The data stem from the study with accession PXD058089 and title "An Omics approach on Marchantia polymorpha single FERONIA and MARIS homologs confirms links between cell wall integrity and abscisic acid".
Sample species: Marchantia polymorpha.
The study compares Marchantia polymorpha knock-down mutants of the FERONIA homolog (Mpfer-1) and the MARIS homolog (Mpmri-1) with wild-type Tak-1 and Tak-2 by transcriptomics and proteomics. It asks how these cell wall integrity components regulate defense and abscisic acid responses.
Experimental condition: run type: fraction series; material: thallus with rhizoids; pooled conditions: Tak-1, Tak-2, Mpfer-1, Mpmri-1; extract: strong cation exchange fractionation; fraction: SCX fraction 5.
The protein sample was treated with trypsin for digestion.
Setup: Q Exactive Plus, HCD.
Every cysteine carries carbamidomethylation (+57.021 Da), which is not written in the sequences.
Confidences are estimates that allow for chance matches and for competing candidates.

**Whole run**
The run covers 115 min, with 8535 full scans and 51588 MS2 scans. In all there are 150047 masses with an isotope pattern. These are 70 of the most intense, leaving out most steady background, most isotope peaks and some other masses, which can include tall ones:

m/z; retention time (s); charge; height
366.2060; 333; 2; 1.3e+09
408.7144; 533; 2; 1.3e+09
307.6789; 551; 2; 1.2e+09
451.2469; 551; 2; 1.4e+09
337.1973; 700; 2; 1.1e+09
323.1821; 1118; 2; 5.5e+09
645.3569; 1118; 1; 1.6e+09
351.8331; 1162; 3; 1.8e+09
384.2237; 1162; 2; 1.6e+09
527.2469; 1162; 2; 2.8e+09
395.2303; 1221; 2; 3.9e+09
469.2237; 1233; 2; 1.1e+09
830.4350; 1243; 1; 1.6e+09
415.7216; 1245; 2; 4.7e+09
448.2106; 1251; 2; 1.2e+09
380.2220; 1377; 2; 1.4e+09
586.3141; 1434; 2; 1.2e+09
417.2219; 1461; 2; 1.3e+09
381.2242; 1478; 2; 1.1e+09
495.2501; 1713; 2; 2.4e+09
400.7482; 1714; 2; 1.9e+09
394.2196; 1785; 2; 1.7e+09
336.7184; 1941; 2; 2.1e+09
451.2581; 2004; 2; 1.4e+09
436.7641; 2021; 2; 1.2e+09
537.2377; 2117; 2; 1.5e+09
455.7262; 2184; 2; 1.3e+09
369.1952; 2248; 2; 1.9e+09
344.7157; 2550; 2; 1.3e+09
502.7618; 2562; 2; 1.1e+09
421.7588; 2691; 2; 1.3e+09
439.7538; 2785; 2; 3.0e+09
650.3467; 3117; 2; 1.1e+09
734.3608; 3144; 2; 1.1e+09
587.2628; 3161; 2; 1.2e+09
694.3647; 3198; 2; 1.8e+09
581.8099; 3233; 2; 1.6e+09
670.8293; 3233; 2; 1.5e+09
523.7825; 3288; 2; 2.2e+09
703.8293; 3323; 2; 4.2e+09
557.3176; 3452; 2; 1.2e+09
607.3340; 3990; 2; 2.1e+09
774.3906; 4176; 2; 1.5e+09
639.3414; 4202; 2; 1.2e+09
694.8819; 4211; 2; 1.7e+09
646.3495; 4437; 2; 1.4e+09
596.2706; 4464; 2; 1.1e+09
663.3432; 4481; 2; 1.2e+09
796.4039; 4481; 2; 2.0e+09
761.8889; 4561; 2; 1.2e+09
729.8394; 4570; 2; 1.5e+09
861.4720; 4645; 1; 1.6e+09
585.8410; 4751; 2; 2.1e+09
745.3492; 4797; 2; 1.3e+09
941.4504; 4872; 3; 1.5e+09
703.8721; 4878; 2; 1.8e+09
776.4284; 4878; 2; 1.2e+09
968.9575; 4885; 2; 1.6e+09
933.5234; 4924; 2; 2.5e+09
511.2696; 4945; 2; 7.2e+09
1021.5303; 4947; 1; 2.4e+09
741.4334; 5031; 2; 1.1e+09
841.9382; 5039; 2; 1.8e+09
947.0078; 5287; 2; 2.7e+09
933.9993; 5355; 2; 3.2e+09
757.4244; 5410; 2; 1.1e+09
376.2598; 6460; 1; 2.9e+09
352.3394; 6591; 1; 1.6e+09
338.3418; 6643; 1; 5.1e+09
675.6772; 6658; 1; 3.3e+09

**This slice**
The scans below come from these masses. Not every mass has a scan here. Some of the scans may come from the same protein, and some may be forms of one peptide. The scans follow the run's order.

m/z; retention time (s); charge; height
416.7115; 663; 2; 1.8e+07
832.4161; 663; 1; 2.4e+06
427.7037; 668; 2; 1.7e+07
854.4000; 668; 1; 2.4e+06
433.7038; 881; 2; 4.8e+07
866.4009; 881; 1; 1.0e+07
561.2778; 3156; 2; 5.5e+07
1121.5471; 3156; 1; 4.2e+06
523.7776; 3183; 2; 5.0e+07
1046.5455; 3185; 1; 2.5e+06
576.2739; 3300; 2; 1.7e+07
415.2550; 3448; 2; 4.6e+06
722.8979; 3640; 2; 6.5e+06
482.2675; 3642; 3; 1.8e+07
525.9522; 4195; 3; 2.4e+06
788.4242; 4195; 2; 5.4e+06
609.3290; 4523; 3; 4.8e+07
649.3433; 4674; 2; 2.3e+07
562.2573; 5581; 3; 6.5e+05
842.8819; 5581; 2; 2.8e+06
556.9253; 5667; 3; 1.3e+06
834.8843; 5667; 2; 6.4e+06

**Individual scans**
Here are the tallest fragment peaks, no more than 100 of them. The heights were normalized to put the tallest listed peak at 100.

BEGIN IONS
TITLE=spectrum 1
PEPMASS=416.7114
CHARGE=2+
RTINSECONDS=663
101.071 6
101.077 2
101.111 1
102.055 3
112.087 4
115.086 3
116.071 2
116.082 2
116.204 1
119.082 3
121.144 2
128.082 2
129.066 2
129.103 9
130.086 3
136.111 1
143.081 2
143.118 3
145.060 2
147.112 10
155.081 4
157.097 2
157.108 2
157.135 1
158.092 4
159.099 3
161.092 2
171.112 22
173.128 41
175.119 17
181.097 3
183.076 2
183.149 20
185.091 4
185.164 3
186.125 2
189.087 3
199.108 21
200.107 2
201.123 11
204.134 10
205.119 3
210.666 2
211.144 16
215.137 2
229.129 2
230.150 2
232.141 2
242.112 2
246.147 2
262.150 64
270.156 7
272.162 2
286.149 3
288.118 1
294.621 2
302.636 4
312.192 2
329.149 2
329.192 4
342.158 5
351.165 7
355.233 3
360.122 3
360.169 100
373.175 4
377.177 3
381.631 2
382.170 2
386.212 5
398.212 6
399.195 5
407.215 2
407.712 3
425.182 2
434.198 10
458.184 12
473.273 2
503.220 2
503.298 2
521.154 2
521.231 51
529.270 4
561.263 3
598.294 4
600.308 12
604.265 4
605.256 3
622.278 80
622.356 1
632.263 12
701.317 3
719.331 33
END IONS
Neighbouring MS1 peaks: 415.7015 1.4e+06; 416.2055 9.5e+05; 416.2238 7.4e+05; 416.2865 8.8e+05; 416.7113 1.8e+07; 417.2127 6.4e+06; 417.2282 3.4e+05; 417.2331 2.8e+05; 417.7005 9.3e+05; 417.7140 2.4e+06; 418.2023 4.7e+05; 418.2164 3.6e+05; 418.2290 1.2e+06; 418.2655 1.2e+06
Sequence: LPTSGDSR - firm
Peak identities: 360.169 = y7^2+, 622.278 = y6, 262.150 = y2, 521.231 = y5, 719.331 = y7, 171.112 = int(PT-CO), 199.108 = int(PT), 183.149 = a2, 175.119 = y1, 211.144 = b2, 458.184 = int(PTSGD), 434.198 = y4, 351.165 = y7-H2O^2+, 302.636 = y6-H2O^2+, 112.087 = imm R-NH3, 604.265 = y6-H2O, 158.092 = y1-NH3, 701.317 = y7-H2O, 605.256 = y6-NH3, 181.097 = int(PT-H2O), 377.177 = y3, 189.087 = int(TS), 161.092 = int(TS-CO), 312.192 = b3, 157.108 = y1-H2O, 503.220 = y5-H2O, 145.060 = int(SG)

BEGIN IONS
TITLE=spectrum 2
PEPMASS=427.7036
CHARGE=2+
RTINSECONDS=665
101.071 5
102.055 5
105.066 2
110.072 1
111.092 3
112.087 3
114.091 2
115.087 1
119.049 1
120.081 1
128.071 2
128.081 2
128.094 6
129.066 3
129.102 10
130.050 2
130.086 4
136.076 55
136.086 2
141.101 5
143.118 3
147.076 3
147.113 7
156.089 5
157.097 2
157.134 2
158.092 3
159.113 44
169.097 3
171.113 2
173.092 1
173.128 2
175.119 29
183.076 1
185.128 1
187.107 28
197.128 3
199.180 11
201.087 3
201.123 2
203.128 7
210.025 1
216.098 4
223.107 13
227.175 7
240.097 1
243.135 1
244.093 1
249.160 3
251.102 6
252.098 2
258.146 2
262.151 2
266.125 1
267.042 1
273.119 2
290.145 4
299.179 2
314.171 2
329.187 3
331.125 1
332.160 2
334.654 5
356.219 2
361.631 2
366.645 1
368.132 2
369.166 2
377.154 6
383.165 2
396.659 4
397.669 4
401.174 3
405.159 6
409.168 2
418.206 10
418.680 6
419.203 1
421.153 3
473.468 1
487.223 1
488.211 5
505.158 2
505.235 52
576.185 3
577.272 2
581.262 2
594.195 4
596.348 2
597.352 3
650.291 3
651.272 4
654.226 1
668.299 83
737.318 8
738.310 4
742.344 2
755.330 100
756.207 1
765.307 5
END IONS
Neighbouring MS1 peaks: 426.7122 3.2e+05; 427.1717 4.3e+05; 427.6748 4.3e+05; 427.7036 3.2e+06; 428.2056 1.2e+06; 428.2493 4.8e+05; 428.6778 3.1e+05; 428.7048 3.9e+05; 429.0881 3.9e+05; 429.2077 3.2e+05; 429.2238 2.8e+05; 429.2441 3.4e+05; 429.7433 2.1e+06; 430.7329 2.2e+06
Sequence: VSYSQDR - firm
Peak identities: 755.330 = y6, 668.299 = y5, 136.076 = imm Y, 505.235 = y4, 159.113 = a2, 175.119 = y1, 187.107 = b2, 223.107 = int(SY-CO), 418.206 = y3, 737.318 = y6-H2O, 251.102 = int(SY), 101.071 = imm Q, 334.654 = y5^2+, 488.211 = y4-NH3, 738.310 = y6-NH3, 651.272 = y5-NH3, 216.098 = int(SQ), 290.145 = y2, 112.087 = imm R-NH3, 401.174 = y3-NH3, 158.092 = y1-NH3, 169.097 = b2-H2O, 650.291 = y5-H2O, 273.119 = y2-NH3, 332.160 = b3-H2O, 369.166 = y6-H2O^2+, 244.093 = int(QD), 331.125 = int(SQD), 487.223 = y4-H2O

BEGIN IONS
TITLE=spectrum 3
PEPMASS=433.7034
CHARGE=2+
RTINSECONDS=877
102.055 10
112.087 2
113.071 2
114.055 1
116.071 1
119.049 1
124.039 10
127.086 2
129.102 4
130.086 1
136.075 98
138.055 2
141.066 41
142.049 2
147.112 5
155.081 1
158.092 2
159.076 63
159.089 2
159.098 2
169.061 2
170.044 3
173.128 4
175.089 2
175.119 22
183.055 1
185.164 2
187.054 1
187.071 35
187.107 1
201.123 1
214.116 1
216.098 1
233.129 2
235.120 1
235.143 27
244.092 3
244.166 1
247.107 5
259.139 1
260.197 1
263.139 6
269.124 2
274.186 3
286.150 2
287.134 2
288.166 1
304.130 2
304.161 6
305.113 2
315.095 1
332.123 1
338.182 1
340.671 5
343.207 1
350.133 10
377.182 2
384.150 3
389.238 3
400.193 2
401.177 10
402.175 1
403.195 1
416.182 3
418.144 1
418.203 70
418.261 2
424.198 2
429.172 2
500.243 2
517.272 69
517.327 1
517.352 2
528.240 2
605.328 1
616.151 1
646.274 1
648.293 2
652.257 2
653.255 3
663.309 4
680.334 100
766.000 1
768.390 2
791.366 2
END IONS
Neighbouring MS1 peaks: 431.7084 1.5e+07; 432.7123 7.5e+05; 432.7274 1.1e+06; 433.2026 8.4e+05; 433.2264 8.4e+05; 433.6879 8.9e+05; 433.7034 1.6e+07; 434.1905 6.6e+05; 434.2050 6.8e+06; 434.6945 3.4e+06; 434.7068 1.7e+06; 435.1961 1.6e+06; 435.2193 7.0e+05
Sequence: GEYVNER - firm
Peak identities: 680.334 = y5, 136.075 = imm Y, 418.203 = y3, 517.272 = y4, 159.076 = a2, 187.071 = b2, 235.143 = int(YV-CO), 175.119 = y1, 350.133 = b3, 401.177 = y3-NH3, 102.055 = imm E, 304.161 = y2, 263.139 = int(YV), 340.671 = y5^2+, 663.309 = y5-NH3, 244.092 = int(NE), 158.092 = y1-NH3, 287.134 = y2-NH3, 500.243 = y4-NH3, 791.366 = y6-H2O, 400.193 = y3-H2O, 112.087 = imm R-NH3, 286.150 = y2-H2O, 377.182 = int(YVN), 169.061 = b2-H2O, 216.098 = int(NE-CO), 214.116 = int(VN), 259.139 = y4^2+, 332.123 = b3-H2O

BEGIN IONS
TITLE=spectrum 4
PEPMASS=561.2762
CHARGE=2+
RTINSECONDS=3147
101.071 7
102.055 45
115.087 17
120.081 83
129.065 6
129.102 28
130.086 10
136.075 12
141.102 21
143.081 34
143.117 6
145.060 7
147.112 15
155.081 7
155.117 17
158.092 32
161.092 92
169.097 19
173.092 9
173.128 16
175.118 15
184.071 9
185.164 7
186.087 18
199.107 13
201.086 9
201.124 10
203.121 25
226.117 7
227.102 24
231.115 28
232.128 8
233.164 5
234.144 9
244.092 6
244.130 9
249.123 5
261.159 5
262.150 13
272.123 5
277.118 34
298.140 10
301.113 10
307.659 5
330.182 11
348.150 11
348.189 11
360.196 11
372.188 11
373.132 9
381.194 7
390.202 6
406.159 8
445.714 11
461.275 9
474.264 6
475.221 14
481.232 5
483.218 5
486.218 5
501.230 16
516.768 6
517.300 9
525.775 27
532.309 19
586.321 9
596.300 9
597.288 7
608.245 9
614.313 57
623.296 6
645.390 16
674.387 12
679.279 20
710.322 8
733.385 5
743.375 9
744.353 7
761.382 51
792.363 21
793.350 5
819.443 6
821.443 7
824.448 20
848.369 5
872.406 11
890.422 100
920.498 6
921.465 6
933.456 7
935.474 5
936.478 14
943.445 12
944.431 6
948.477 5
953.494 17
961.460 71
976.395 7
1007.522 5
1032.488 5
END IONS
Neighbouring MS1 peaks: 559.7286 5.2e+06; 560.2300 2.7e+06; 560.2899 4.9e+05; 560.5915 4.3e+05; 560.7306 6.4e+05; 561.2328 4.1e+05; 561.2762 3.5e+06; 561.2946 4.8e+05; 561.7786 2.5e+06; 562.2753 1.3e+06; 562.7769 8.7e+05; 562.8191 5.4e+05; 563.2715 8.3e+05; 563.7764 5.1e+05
Sequence: KDQELFEAAA - firm
Peak identities: 890.422 = b7, 161.092 = y2, 120.081 = imm F, 961.460 = b8, 614.313 = b5, 761.382 = b6, 102.055 = imm E, 143.081 = y2-H2O, 277.118 = int(FE), 227.102 = b2-NH3, 501.230 = b4, 943.445 = b8-H2O, 445.714 = b7^2+, 372.188 = b3, 872.406 = b7-H2O, 373.132 = int(DQE), 596.300 = b5-H2O, 201.086 = int(EA), 244.130 = b2, 586.321 = a5, 743.375 = b6-H2O, 173.092 = int(EA-CO), 232.128 = y3, 597.288 = b5-NH3, 744.353 = b6-NH3, 226.117 = b2-H2O, 381.194 = b6^2+, 101.071 = imm Q, 944.431 = b8-NH3, 244.092 = int(DQ), 390.202 = int(ELF), 1032.488 = b9, 486.218 = int(DQEL), 733.385 = a6, 481.232 = b8^2+, 483.218 = b4-H2O, 272.123 = int(EAA), 249.123 = int(FE-CO), 233.164 = int(LF-CO), 307.659 = b5^2+, 261.159 = int(LF)

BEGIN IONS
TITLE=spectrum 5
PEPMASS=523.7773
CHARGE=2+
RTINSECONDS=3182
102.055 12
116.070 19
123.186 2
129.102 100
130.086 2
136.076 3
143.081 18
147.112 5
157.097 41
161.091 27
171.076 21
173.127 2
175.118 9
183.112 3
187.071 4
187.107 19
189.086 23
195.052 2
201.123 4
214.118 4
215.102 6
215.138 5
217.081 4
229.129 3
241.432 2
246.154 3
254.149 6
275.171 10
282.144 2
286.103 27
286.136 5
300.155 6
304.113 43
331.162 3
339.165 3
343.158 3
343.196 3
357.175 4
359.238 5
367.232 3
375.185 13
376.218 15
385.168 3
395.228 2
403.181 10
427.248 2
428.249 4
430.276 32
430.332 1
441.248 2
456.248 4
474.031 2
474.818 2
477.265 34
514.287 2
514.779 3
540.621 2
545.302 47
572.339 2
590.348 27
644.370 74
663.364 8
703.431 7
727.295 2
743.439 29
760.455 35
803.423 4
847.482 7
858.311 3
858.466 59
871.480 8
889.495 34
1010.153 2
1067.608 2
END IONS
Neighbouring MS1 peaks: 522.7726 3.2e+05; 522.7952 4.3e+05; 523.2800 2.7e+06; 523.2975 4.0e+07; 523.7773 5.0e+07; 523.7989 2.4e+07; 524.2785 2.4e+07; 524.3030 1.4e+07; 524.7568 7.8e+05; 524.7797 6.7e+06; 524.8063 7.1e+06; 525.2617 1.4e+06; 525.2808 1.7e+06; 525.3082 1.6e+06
Sequence: STDVVDAIAR - firm
Peak identities: 644.370 = y6, 858.466 = y8, 545.302 = y5, 304.113 = b3, 430.276 = y4, 743.439 = y7, 286.103 = b3-H2O, 161.091 = a2, 189.086 = b2, 171.076 = b2-H2O, 187.107 = int(DV-CO), 375.185 = a4, 403.181 = b4, 175.118 = y1, 215.102 = int(DV), 300.155 = int(DAI), 359.238 = y3, 187.071 = int(DA), 217.081 = int(TD), 246.154 = y2, 229.129 = y2-NH3, 385.168 = b4-H2O
Probably mixed in: GVEGLITTGAK, 2+, precursor 523.30. Ions: 147.112 = y1, 157.097 = b2, 275.171 = y3, 286.136 = b3, 343.158 = b4, 376.218 = y4, 477.265 = y5, 590.348 = y6, 703.431 = y7, 760.455 = y8, 889.495 = y9

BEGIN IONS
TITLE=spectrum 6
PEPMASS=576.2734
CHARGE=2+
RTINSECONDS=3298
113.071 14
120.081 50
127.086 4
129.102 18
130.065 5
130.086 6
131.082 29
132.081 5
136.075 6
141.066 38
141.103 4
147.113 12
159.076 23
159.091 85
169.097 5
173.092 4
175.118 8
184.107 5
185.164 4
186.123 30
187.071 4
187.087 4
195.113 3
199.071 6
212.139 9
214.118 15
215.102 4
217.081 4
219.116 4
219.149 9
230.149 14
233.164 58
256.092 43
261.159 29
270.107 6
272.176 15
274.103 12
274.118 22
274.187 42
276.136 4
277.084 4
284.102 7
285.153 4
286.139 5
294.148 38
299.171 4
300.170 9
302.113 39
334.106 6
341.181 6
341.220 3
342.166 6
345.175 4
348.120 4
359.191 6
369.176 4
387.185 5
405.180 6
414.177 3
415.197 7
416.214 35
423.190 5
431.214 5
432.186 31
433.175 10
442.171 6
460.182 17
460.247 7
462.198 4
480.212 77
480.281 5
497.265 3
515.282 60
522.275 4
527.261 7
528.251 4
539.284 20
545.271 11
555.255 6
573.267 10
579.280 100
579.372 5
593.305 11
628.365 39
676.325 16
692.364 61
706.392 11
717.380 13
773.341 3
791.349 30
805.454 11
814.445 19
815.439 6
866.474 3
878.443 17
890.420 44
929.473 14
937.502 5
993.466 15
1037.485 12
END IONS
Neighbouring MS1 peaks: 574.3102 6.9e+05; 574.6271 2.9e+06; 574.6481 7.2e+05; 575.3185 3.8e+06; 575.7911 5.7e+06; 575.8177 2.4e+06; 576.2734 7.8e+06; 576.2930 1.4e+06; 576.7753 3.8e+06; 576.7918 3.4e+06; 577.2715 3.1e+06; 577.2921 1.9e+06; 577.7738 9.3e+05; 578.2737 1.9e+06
Sequence: GTDWIVGEM(+15.99)K - firm
Peak identities: 579.280 = y5, 159.091 = imm W, 480.212 = y4, 692.364 = y6, 515.282 = y5-CH4SO, 256.092 = b3-H2O, 628.365 = y6-CH4SO, 141.066 = b2-H2O, 294.148 = y2, 416.214 = y4-CH4SO, 432.186 = a4, 131.082 = a2, 159.076 = b2, 814.445 = y7-CH4SO, 129.102 = y1-H2O, 878.443 = y7, 460.182 = b4, 993.466 = y8, 230.149 = y2-CH4SO, 929.473 = y8-CH4SO, 147.113 = y1, 274.103 = b3, 545.271 = a5, 573.267 = b5, 433.175 = int(VGEM(+15.99)), 415.197 = int(DWI), 442.171 = b4-H2O, 359.191 = y3-CH4SO, 334.106 = int(GEM(+15.99)), 555.255 = b5-H2O, 130.086 = y1-NH3, 405.180 = y3-H2O, 423.190 = y3, 431.214 = y7-NH3^2+, 286.139 = int(VGE), 462.198 = y4-H2O, 276.136 = y2-H2O
Probably mixed in: IFVDTDADVR, 2+, precursor 575.79. Ions: 175.118 = y1, 261.159 = b2, 274.187 = y2, 460.247 = y4, 676.325 = y6, 791.349 = y7, 890.420 = y8, 1037.485 = y9

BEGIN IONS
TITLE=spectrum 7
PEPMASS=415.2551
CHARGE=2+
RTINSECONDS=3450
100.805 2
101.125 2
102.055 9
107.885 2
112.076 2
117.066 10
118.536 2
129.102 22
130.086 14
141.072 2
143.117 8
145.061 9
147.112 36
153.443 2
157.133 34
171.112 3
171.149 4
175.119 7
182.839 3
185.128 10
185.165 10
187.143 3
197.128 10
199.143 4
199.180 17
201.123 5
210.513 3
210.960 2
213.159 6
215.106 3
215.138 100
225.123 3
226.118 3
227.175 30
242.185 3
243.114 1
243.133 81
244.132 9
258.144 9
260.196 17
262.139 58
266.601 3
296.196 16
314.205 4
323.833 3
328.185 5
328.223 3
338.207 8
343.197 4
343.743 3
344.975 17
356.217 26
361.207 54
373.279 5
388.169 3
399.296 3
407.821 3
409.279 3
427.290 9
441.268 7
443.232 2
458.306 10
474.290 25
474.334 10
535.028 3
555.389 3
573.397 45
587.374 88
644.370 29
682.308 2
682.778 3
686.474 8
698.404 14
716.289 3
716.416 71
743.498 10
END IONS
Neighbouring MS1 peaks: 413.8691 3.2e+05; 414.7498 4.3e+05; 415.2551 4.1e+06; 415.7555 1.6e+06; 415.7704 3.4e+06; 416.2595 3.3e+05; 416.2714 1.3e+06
Sequence: IELLVDK - firm
Peak identities: 215.138 = a2, 587.374 = y5, 243.133 = b2, 716.416 = y6, 262.139 = y2, 361.207 = y3, 147.112 = y1, 227.175 = int(LL), 356.217 = b3, 474.290 = y4, 129.102 = y1-H2O, 199.180 = int(LL-CO), 130.086 = y1-NH3, 698.404 = y6-H2O, 185.165 = int(LV-CO), 244.132 = y2-H2O, 102.055 = imm E, 338.207 = b3-H2O, 441.268 = int(LLVD), 213.159 = int(LV), 328.185 = int(LVD), 343.197 = y3-H2O, 328.223 = a3, 225.123 = b2-H2O
Probably mixed in: SGIVTIIK, 2+, precursor 415.77. Ions: 145.061 = b2, 258.144 = b3, 260.196 = y2, 373.279 = y3, 573.397 = y5, 686.474 = y6, 743.498 = y7

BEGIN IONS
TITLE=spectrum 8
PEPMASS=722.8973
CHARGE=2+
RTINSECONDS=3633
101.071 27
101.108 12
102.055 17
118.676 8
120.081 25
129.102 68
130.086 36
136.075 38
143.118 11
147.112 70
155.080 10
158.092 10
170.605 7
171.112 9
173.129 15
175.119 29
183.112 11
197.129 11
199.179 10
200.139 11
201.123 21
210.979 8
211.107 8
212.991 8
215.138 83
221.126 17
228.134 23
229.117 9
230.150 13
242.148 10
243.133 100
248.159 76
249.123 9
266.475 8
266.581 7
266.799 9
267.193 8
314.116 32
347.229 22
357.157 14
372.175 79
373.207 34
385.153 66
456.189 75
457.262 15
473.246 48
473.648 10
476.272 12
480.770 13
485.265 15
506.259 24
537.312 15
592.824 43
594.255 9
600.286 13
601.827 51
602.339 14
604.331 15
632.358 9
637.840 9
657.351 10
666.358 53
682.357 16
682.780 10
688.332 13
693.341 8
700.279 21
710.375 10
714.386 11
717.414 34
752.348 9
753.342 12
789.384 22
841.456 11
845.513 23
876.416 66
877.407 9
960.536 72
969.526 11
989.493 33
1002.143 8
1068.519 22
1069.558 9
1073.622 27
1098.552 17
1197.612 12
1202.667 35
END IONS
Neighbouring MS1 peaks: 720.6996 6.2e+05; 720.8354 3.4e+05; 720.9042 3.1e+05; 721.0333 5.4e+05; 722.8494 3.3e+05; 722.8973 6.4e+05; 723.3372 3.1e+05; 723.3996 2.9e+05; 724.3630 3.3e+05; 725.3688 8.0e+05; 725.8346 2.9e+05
Sequence: LEEIDKLQEVTK - firm
Peak identities: 243.133 = b2, 215.138 = a2, 372.175 = b3, 248.159 = y2, 960.536 = y8, 147.112 = y1, 129.102 = y1-H2O, 666.358 = y11^2+, 601.827 = y10^2+, 592.824 = y10-H2O^2+, 130.086 = y1-NH3, 1202.667 = y10, 717.414 = y6, 101.071 = imm Q, 1073.622 = y9, 845.513 = y7, 347.229 = y3, 201.123 = int(VT), 102.055 = imm E, 1098.552 = b9, 537.312 = y9^2+, 173.129 = int(VT-CO), 485.265 = b4, 604.331 = y5, 230.150 = y2-H2O, 480.770 = y8^2+, 600.286 = b5, 101.108 = imm K, 476.272 = y4, 841.456 = b7, 183.112 = int(VT-H2O), 969.526 = b8, 714.386 = precursor-NH3^2+, 242.148 = int(LQ), 710.375 = b6-H2O, 657.351 = y11-H2O^2+, 229.117 = int(ID)

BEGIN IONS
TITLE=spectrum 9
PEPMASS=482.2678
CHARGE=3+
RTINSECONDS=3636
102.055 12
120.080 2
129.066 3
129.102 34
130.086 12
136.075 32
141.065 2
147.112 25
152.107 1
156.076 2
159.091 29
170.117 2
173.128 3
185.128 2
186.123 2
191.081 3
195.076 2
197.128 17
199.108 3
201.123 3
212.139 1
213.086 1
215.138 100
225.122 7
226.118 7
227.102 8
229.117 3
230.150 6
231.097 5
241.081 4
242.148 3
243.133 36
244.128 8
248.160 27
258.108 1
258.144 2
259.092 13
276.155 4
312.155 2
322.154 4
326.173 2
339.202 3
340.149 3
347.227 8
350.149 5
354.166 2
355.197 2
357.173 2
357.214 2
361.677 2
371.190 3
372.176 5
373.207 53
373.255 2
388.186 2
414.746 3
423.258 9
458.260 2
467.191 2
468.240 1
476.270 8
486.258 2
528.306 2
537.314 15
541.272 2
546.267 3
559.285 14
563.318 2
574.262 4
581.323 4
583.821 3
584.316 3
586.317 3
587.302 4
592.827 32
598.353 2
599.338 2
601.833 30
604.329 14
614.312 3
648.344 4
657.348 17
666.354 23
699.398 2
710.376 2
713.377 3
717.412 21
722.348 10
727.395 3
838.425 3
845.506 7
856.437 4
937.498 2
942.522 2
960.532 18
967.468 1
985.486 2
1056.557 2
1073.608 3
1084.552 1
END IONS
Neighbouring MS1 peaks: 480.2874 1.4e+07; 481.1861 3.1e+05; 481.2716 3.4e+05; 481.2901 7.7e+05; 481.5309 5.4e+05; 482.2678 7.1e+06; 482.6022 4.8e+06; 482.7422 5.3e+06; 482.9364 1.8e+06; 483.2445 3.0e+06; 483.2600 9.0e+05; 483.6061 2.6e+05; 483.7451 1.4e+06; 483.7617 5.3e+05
The same neutral mass as scan 8, at another charge and at about the same time. The peaks in common include scan 8's y5, y6, y7, y8, y9, y9^2+, y10^2+ and y11^2+.
Sequence: LEEIDKLQEVTK - firm
Peak identities: 215.138 = a2, 243.133 = b2, 129.102 = y1-H2O, 592.827 = y10-H2O^2+, 601.833 = y10^2+, 248.160 = y2, 147.112 = y1, 666.354 = y11^2+, 717.412 = y6, 960.532 = y8, 657.348 = y11-H2O^2+, 537.314 = y9^2+, 604.329 = y5, 259.092 = int(EE), 102.055 = imm E, 130.086 = y1-NH3, 423.258 = y7^2+, 244.128 = int(DK), 476.270 = y4, 347.227 = y3, 225.122 = b2-H2O, 845.506 = y7, 230.150 = y2-H2O, 372.176 = b3, 231.097 = int(EE-CO), 241.081 = int(EE-H2O), 587.302 = y5-NH3, 1073.608 = y9, 586.317 = y5-H2O, 173.128 = int(VT-CO), 242.148 = int(LQ), 229.117 = int(ID), 201.123 = int(VT), 414.746 = y7-NH3^2+, 371.190 = int(LQE), 710.376 = b6-H2O, 541.272 = b9-NH3^2+, 699.398 = y6-H2O, 357.214 = int(IDK), 528.306 = y9-H2O^2+, 357.173 = int(QEV), 486.258 = int(EIDK), 458.260 = y4-H2O, 354.166 = b3-H2O, 942.522 = y8-H2O, 258.108 = int(QE)

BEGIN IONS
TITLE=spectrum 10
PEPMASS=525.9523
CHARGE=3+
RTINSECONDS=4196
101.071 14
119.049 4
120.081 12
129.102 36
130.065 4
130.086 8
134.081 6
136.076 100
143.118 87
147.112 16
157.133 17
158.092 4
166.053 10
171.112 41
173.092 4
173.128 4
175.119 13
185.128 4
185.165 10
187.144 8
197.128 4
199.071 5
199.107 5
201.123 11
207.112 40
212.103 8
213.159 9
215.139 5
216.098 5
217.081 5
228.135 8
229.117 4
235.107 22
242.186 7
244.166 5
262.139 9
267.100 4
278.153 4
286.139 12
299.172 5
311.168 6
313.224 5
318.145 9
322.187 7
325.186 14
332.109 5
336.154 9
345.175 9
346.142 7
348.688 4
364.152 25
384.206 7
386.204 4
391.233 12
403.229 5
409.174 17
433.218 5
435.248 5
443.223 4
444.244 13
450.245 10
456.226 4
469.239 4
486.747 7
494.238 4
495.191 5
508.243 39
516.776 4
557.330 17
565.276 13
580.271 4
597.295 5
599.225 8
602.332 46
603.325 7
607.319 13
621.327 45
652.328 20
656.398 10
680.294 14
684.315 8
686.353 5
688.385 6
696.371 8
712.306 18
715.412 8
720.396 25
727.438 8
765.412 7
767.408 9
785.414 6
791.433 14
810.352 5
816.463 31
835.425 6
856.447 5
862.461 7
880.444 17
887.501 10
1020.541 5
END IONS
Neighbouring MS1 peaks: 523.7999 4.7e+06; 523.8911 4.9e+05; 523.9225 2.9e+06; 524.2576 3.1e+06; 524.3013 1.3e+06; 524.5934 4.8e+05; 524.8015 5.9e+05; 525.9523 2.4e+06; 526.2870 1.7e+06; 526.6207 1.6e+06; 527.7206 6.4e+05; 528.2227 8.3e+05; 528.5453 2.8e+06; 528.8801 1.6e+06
Sequence: AVQSGLGTAAVIVM(+15.99)DK - firm
Peak identities: 143.118 = a2, 621.327 = y5, 171.112 = b2, 508.243 = y4, 129.102 = y1-H2O, 720.396 = y6, 409.174 = y3, 557.330 = y5-CH4SO, 147.112 = y1, 791.433 = y7, 101.071 = imm Q, 444.244 = y4-CH4SO, 656.398 = y6-CH4SO, 262.139 = y2, 345.175 = y3-CH4SO, 767.408 = b9-H2O, 696.371 = b8-H2O, 130.086 = y1-NH3, 727.438 = y7-CH4SO, 228.135 = int(GLG), 862.461 = y8, 785.414 = b9, 311.168 = y5^2+, 1020.541 = y10, 299.172 = b3, 856.447 = b10, 386.204 = b4, 443.223 = b5
Probably mixed in: LKAPFMPTM(+15.99), 2+, precursor 526.27. Ions: 166.053 = y1, 242.186 = b2, 267.100 = y2, 313.224 = b3, 364.152 = y3, 495.191 = y4, 688.385 = b6, 810.352 = y7

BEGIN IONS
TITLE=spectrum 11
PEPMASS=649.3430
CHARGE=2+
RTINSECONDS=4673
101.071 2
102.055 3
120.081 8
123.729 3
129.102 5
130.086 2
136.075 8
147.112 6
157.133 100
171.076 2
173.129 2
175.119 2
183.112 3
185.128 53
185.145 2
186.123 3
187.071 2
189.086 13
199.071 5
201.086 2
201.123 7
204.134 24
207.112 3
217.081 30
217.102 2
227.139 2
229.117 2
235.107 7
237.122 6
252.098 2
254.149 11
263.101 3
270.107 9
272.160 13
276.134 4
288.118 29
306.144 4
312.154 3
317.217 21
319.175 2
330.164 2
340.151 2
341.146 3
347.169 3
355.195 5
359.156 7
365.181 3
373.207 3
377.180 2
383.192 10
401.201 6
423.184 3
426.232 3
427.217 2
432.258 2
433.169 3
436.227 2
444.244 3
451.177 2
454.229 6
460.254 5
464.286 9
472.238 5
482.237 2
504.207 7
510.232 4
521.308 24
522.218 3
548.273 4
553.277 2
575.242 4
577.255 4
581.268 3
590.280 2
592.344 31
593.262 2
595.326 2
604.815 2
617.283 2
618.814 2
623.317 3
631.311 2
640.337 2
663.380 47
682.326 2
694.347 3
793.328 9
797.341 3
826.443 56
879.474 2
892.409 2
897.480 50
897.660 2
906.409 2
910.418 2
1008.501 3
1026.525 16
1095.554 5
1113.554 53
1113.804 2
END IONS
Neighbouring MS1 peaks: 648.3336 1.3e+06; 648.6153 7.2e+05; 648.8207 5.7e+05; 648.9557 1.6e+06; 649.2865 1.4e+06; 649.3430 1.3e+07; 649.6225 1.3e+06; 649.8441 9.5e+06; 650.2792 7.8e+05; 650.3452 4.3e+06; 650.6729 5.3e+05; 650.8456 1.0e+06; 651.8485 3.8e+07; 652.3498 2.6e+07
Sequence: ALSEAYAAGFLGK - firm
Peak identities: 157.133 = a2, 826.443 = y8, 185.128 = b2, 1113.554 = y11, 897.480 = y9, 663.380 = y7, 592.344 = y6, 217.081 = int(SE), 288.118 = int(SEA), 521.308 = y5, 204.134 = y2, 317.217 = y3, 1026.525 = y10, 272.160 = b3, 189.086 = int(SE-CO), 254.149 = b3-H2O, 383.192 = b4-H2O, 270.107 = int(SEA-H2O), 464.286 = y4, 120.081 = imm F, 136.075 = imm Y, 201.123 = int(LS), 235.107 = int(AY), 147.112 = y1, 454.229 = b5-H2O, 401.201 = b4, 129.102 = y1-H2O, 199.071 = int(SE-H2O), 472.238 = b5, 306.144 = int(AYA), 548.273 = y11-H2O^2+, 276.134 = int(AGF), 373.207 = a4, 183.112 = int(LS-H2O), 186.123 = y2-H2O, 102.055 = imm E, 444.244 = a5, 207.112 = int(AY-CO), 347.169 = int(AAGF), 312.154 = int(LSE-H2O), 130.086 = y1-NH3, 330.164 = int(LSE), 173.129 = int(LS-CO), 377.180 = int(AYAA), 201.086 = int(EA), 604.815 = y12-H2O^2+, 640.337 = precursor-H2O^2+

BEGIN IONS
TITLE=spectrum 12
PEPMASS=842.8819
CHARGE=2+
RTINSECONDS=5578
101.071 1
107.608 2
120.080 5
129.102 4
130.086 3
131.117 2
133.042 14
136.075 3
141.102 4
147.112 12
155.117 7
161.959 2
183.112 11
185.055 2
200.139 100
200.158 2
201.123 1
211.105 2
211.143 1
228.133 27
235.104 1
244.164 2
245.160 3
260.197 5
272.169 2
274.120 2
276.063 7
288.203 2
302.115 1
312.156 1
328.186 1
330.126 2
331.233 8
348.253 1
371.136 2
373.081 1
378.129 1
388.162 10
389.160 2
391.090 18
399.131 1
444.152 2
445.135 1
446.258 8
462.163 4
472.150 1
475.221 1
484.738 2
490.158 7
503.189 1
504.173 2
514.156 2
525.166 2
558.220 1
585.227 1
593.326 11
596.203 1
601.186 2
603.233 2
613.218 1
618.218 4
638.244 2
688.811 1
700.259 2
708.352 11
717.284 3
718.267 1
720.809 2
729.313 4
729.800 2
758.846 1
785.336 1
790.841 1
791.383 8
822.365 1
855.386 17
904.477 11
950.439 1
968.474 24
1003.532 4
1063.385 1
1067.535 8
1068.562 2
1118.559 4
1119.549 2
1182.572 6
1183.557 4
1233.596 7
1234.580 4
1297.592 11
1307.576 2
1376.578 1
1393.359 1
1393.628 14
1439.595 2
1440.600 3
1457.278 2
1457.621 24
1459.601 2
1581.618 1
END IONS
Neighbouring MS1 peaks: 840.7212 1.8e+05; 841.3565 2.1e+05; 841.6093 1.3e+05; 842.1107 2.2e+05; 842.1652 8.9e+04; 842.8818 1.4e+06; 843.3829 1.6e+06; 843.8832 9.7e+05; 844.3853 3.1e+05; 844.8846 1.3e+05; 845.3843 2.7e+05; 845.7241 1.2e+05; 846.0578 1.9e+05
Sequence: NICDDVLM(+15.99)DFDALK - firm
Peak identities: 200.139 = a2, 228.133 = b2, 1457.621 = y12, 968.474 = y8, 391.090 = int(CDD), 855.386 = y7, 133.042 = imm C(cam), 1393.628 = y12-CH4SO, 147.112 = y1, 593.326 = y5, 904.477 = y8-CH4SO, 1297.592 = y11, 708.352 = y6, 388.162 = b3, 331.233 = y3, 446.258 = y4, 1067.535 = y9, 1233.596 = y11-CH4SO, 276.063 = int(CD), 490.158 = int(CDDV), 1182.572 = y10, 120.080 = imm F, 260.197 = y2, 729.313 = y12^2+, 129.102 = y1-H2O, 618.218 = b5, 130.086 = y1-NH3, 1440.600 = y12-NH3, 717.284 = b6, 274.120 = int(IC), 601.186 = b5-NH3, 504.173 = int(ICDD), 211.105 = b2-NH3, 330.126 = int(DDV), 525.166 = int(M(+15.99)DFD), 700.259 = b6-NH3, 371.136 = b3-NH3, 484.738 = y8^2+, 328.186 = int(DVL), 475.221 = int(DVLM(+15.99)), 503.189 = b4, 378.129 = int(DFD)

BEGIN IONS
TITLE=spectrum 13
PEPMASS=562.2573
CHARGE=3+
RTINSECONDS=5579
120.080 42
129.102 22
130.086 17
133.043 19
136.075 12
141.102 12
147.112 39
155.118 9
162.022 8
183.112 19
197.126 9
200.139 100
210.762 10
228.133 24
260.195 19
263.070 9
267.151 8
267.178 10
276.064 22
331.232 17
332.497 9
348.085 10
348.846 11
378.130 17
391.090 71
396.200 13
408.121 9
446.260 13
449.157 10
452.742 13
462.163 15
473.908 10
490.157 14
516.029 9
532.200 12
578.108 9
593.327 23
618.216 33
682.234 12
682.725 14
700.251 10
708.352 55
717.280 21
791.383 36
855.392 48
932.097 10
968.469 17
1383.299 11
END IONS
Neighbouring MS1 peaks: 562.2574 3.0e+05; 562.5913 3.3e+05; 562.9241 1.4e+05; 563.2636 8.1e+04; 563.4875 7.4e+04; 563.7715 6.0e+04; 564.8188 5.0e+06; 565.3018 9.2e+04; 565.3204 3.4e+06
Same neutral mass as scan 12, at another charge and at about the same time. The peaks in common include that scan's y1, y2, y3, y4, y5, y6, y7 and y8.
Sequence: NICDDVLM(+15.99)DFDALK - firm
Peak identities: 200.139 = a2, 391.090 = int(CDD), 708.352 = y6, 855.392 = y7, 120.080 = imm F, 147.112 = y1, 618.216 = b5, 228.133 = b2, 593.327 = y5, 276.064 = int(CD), 129.102 = y1-H2O, 717.280 = b6, 133.043 = imm C(cam), 260.195 = y2, 968.469 = y8, 378.130 = int(DFD), 130.086 = y1-NH3, 331.232 = y3, 490.157 = int(CDDV), 446.260 = y4, 700.251 = b6-NH3, 263.070 = int(M(+15.99)D)

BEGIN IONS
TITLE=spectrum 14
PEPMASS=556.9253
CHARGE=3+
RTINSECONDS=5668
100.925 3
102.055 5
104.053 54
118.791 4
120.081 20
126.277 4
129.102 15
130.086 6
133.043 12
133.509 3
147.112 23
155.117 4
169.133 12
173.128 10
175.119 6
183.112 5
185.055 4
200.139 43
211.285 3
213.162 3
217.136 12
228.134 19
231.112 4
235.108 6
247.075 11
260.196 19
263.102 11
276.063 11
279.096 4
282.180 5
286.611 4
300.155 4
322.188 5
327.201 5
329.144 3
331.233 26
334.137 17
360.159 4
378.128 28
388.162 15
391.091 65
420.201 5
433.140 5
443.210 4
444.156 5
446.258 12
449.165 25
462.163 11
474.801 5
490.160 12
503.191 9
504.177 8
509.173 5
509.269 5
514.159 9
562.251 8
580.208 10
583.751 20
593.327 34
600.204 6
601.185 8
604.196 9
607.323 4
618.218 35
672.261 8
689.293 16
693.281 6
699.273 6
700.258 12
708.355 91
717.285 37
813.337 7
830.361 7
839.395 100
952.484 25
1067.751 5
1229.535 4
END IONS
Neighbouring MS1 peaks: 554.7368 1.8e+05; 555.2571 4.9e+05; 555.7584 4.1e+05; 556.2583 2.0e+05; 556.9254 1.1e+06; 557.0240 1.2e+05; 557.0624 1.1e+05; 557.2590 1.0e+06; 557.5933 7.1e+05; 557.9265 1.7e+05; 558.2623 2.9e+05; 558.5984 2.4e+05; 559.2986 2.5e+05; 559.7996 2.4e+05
Relative to scan 12, this peptide measures about 16.00 Da lighter. The peaks in common include scan 12's b5, b6, y1, y2, y3, y4, y5 and y6. Shifted by that mass: that scan's y7 to 839.395, y8 to 952.484.
Sequence: NICDDVLMDFDALK - firm
Peak identities: 839.395 = y7, 708.355 = y6, 391.091 = int(CDD), 104.053 = imm M, 200.139 = a2, 717.285 = b6, 618.218 = b5, 593.327 = y5, 378.128 = int(DFD), 331.233 = y3, 952.484 = y8, 449.165 = int(DFDA), 147.112 = y1, 120.081 = imm F, 228.134 = b2, 260.196 = y2, 334.137 = int(FDA), 689.293 = a6, 388.162 = b3, 129.102 = y1-H2O, 490.160 = int(CDDV), 446.258 = y4, 700.258 = b6-NH3, 133.043 = imm C(cam), 263.102 = int(DF), 247.075 = int(MD), 276.063 = int(CD), 503.191 = b4, 601.185 = b5-NH3, 504.177 = int(ICDD), 830.361 = b7, 813.337 = b7-NH3, 235.108 = int(DF-CO), 130.086 = y1-NH3, 699.273 = b6-H2O, 600.204 = b5-H2O, 420.201 = y7^2+, 300.155 = int(DAL), 443.210 = int(DDVL), 360.159 = int(LMD)

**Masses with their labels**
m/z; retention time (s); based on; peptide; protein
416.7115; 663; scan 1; LPTSGDSR; Uncharacterized protein (A0A176W049)
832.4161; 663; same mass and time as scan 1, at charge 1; LPTSGDSR; Uncharacterized protein (A0A176W049)
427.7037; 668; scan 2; VSYSQDR; Uncharacterized protein (A0A176W049)
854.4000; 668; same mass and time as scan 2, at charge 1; VSYSQDR; Uncharacterized protein (A0A176W049)
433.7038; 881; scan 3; GEYVNER; NADH dehydrogenase [ubiquinone] flavoprotein 1, mitochondrial (A0A176WBR8)
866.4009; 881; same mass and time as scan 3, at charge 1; GEYVNER; NADH dehydrogenase [ubiquinone] flavoprotein 1, mitochondrial (A0A176WBR8)
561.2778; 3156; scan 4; KDQELFEAAA; NADH dehydrogenase [ubiquinone] flavoprotein 1, mitochondrial (A0A176WBR8)
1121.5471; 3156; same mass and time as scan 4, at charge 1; KDQELFEAAA; NADH dehydrogenase [ubiquinone] flavoprotein 1, mitochondrial (A0A176WBR8)
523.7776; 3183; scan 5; STDVVDAIAR; NADH dehydrogenase [ubiquinone] flavoprotein 1, mitochondrial (A0A176WBR8)
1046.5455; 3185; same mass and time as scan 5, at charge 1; STDVVDAIAR; NADH dehydrogenase [ubiquinone] flavoprotein 1, mitochondrial (A0A176WBR8)
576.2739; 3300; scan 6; GTDWIVGEM(+15.99)K; NADH dehydrogenase [ubiquinone] flavoprotein 1, mitochondrial (A0A176WBR8)
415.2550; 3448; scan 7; IELLVDK; Uncharacterized protein (A0A176W049)
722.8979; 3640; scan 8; LEEIDKLQEVTK; NADH dehydrogenase [ubiquinone] flavoprotein 1, mitochondrial (A0A176WBR8)
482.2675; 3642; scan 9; LEEIDKLQEVTK; NADH dehydrogenase [ubiquinone] flavoprotein 1, mitochondrial (A0A176WBR8)
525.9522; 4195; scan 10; AVQSGLGTAAVIVM(+15.99)DK; NADH dehydrogenase [ubiquinone] flavoprotein 1, mitochondrial (A0A176WBR8)
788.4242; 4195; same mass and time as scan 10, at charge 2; AVQSGLGTAAVIVM(+15.99)DK; NADH dehydrogenase [ubiquinone] flavoprotein 1, mitochondrial (A0A176WBR8)
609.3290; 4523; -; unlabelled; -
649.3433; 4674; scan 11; ALSEAYAAGFLGK; NADH dehydrogenase [ubiquinone] flavoprotein 1, mitochondrial (A0A176WBR8)
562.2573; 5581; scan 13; NICDDVLM(+15.99)DFDALK; NADH dehydrogenase [ubiquinone] flavoprotein 1, mitochondrial (A0A176WBR8)
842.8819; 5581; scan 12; NICDDVLM(+15.99)DFDALK; NADH dehydrogenase [ubiquinone] flavoprotein 1, mitochondrial (A0A176WBR8)
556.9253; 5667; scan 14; NICDDVLMDFDALK; NADH dehydrogenase [ubiquinone] flavoprotein 1, mitochondrial (A0A176WBR8)
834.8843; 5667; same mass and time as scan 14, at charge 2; NICDDVLMDFDALK; NADH dehydrogenase [ubiquinone] flavoprotein 1, mitochondrial (A0A176WBR8)

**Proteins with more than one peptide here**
- Scans 1, 2 and 7: 3 peptides of Uncharacterized protein (AXG93_815s1090, A0A176W049). These scans cover residues 36-50 and 155-161 of its 191 residues.
- Scans 3, 4, 5, 6, 8, 9, 10, 11, 12, 13 and 14: 8 peptides of NADH dehydrogenase [ubiquinone] flavoprotein 1, mitochondrial (AXG93_977s1130, A0A176WBR8). These scans cover residues 157-166, 245-251, 257-269, 415-454, 491-502 and 541-550 of its 550 residues.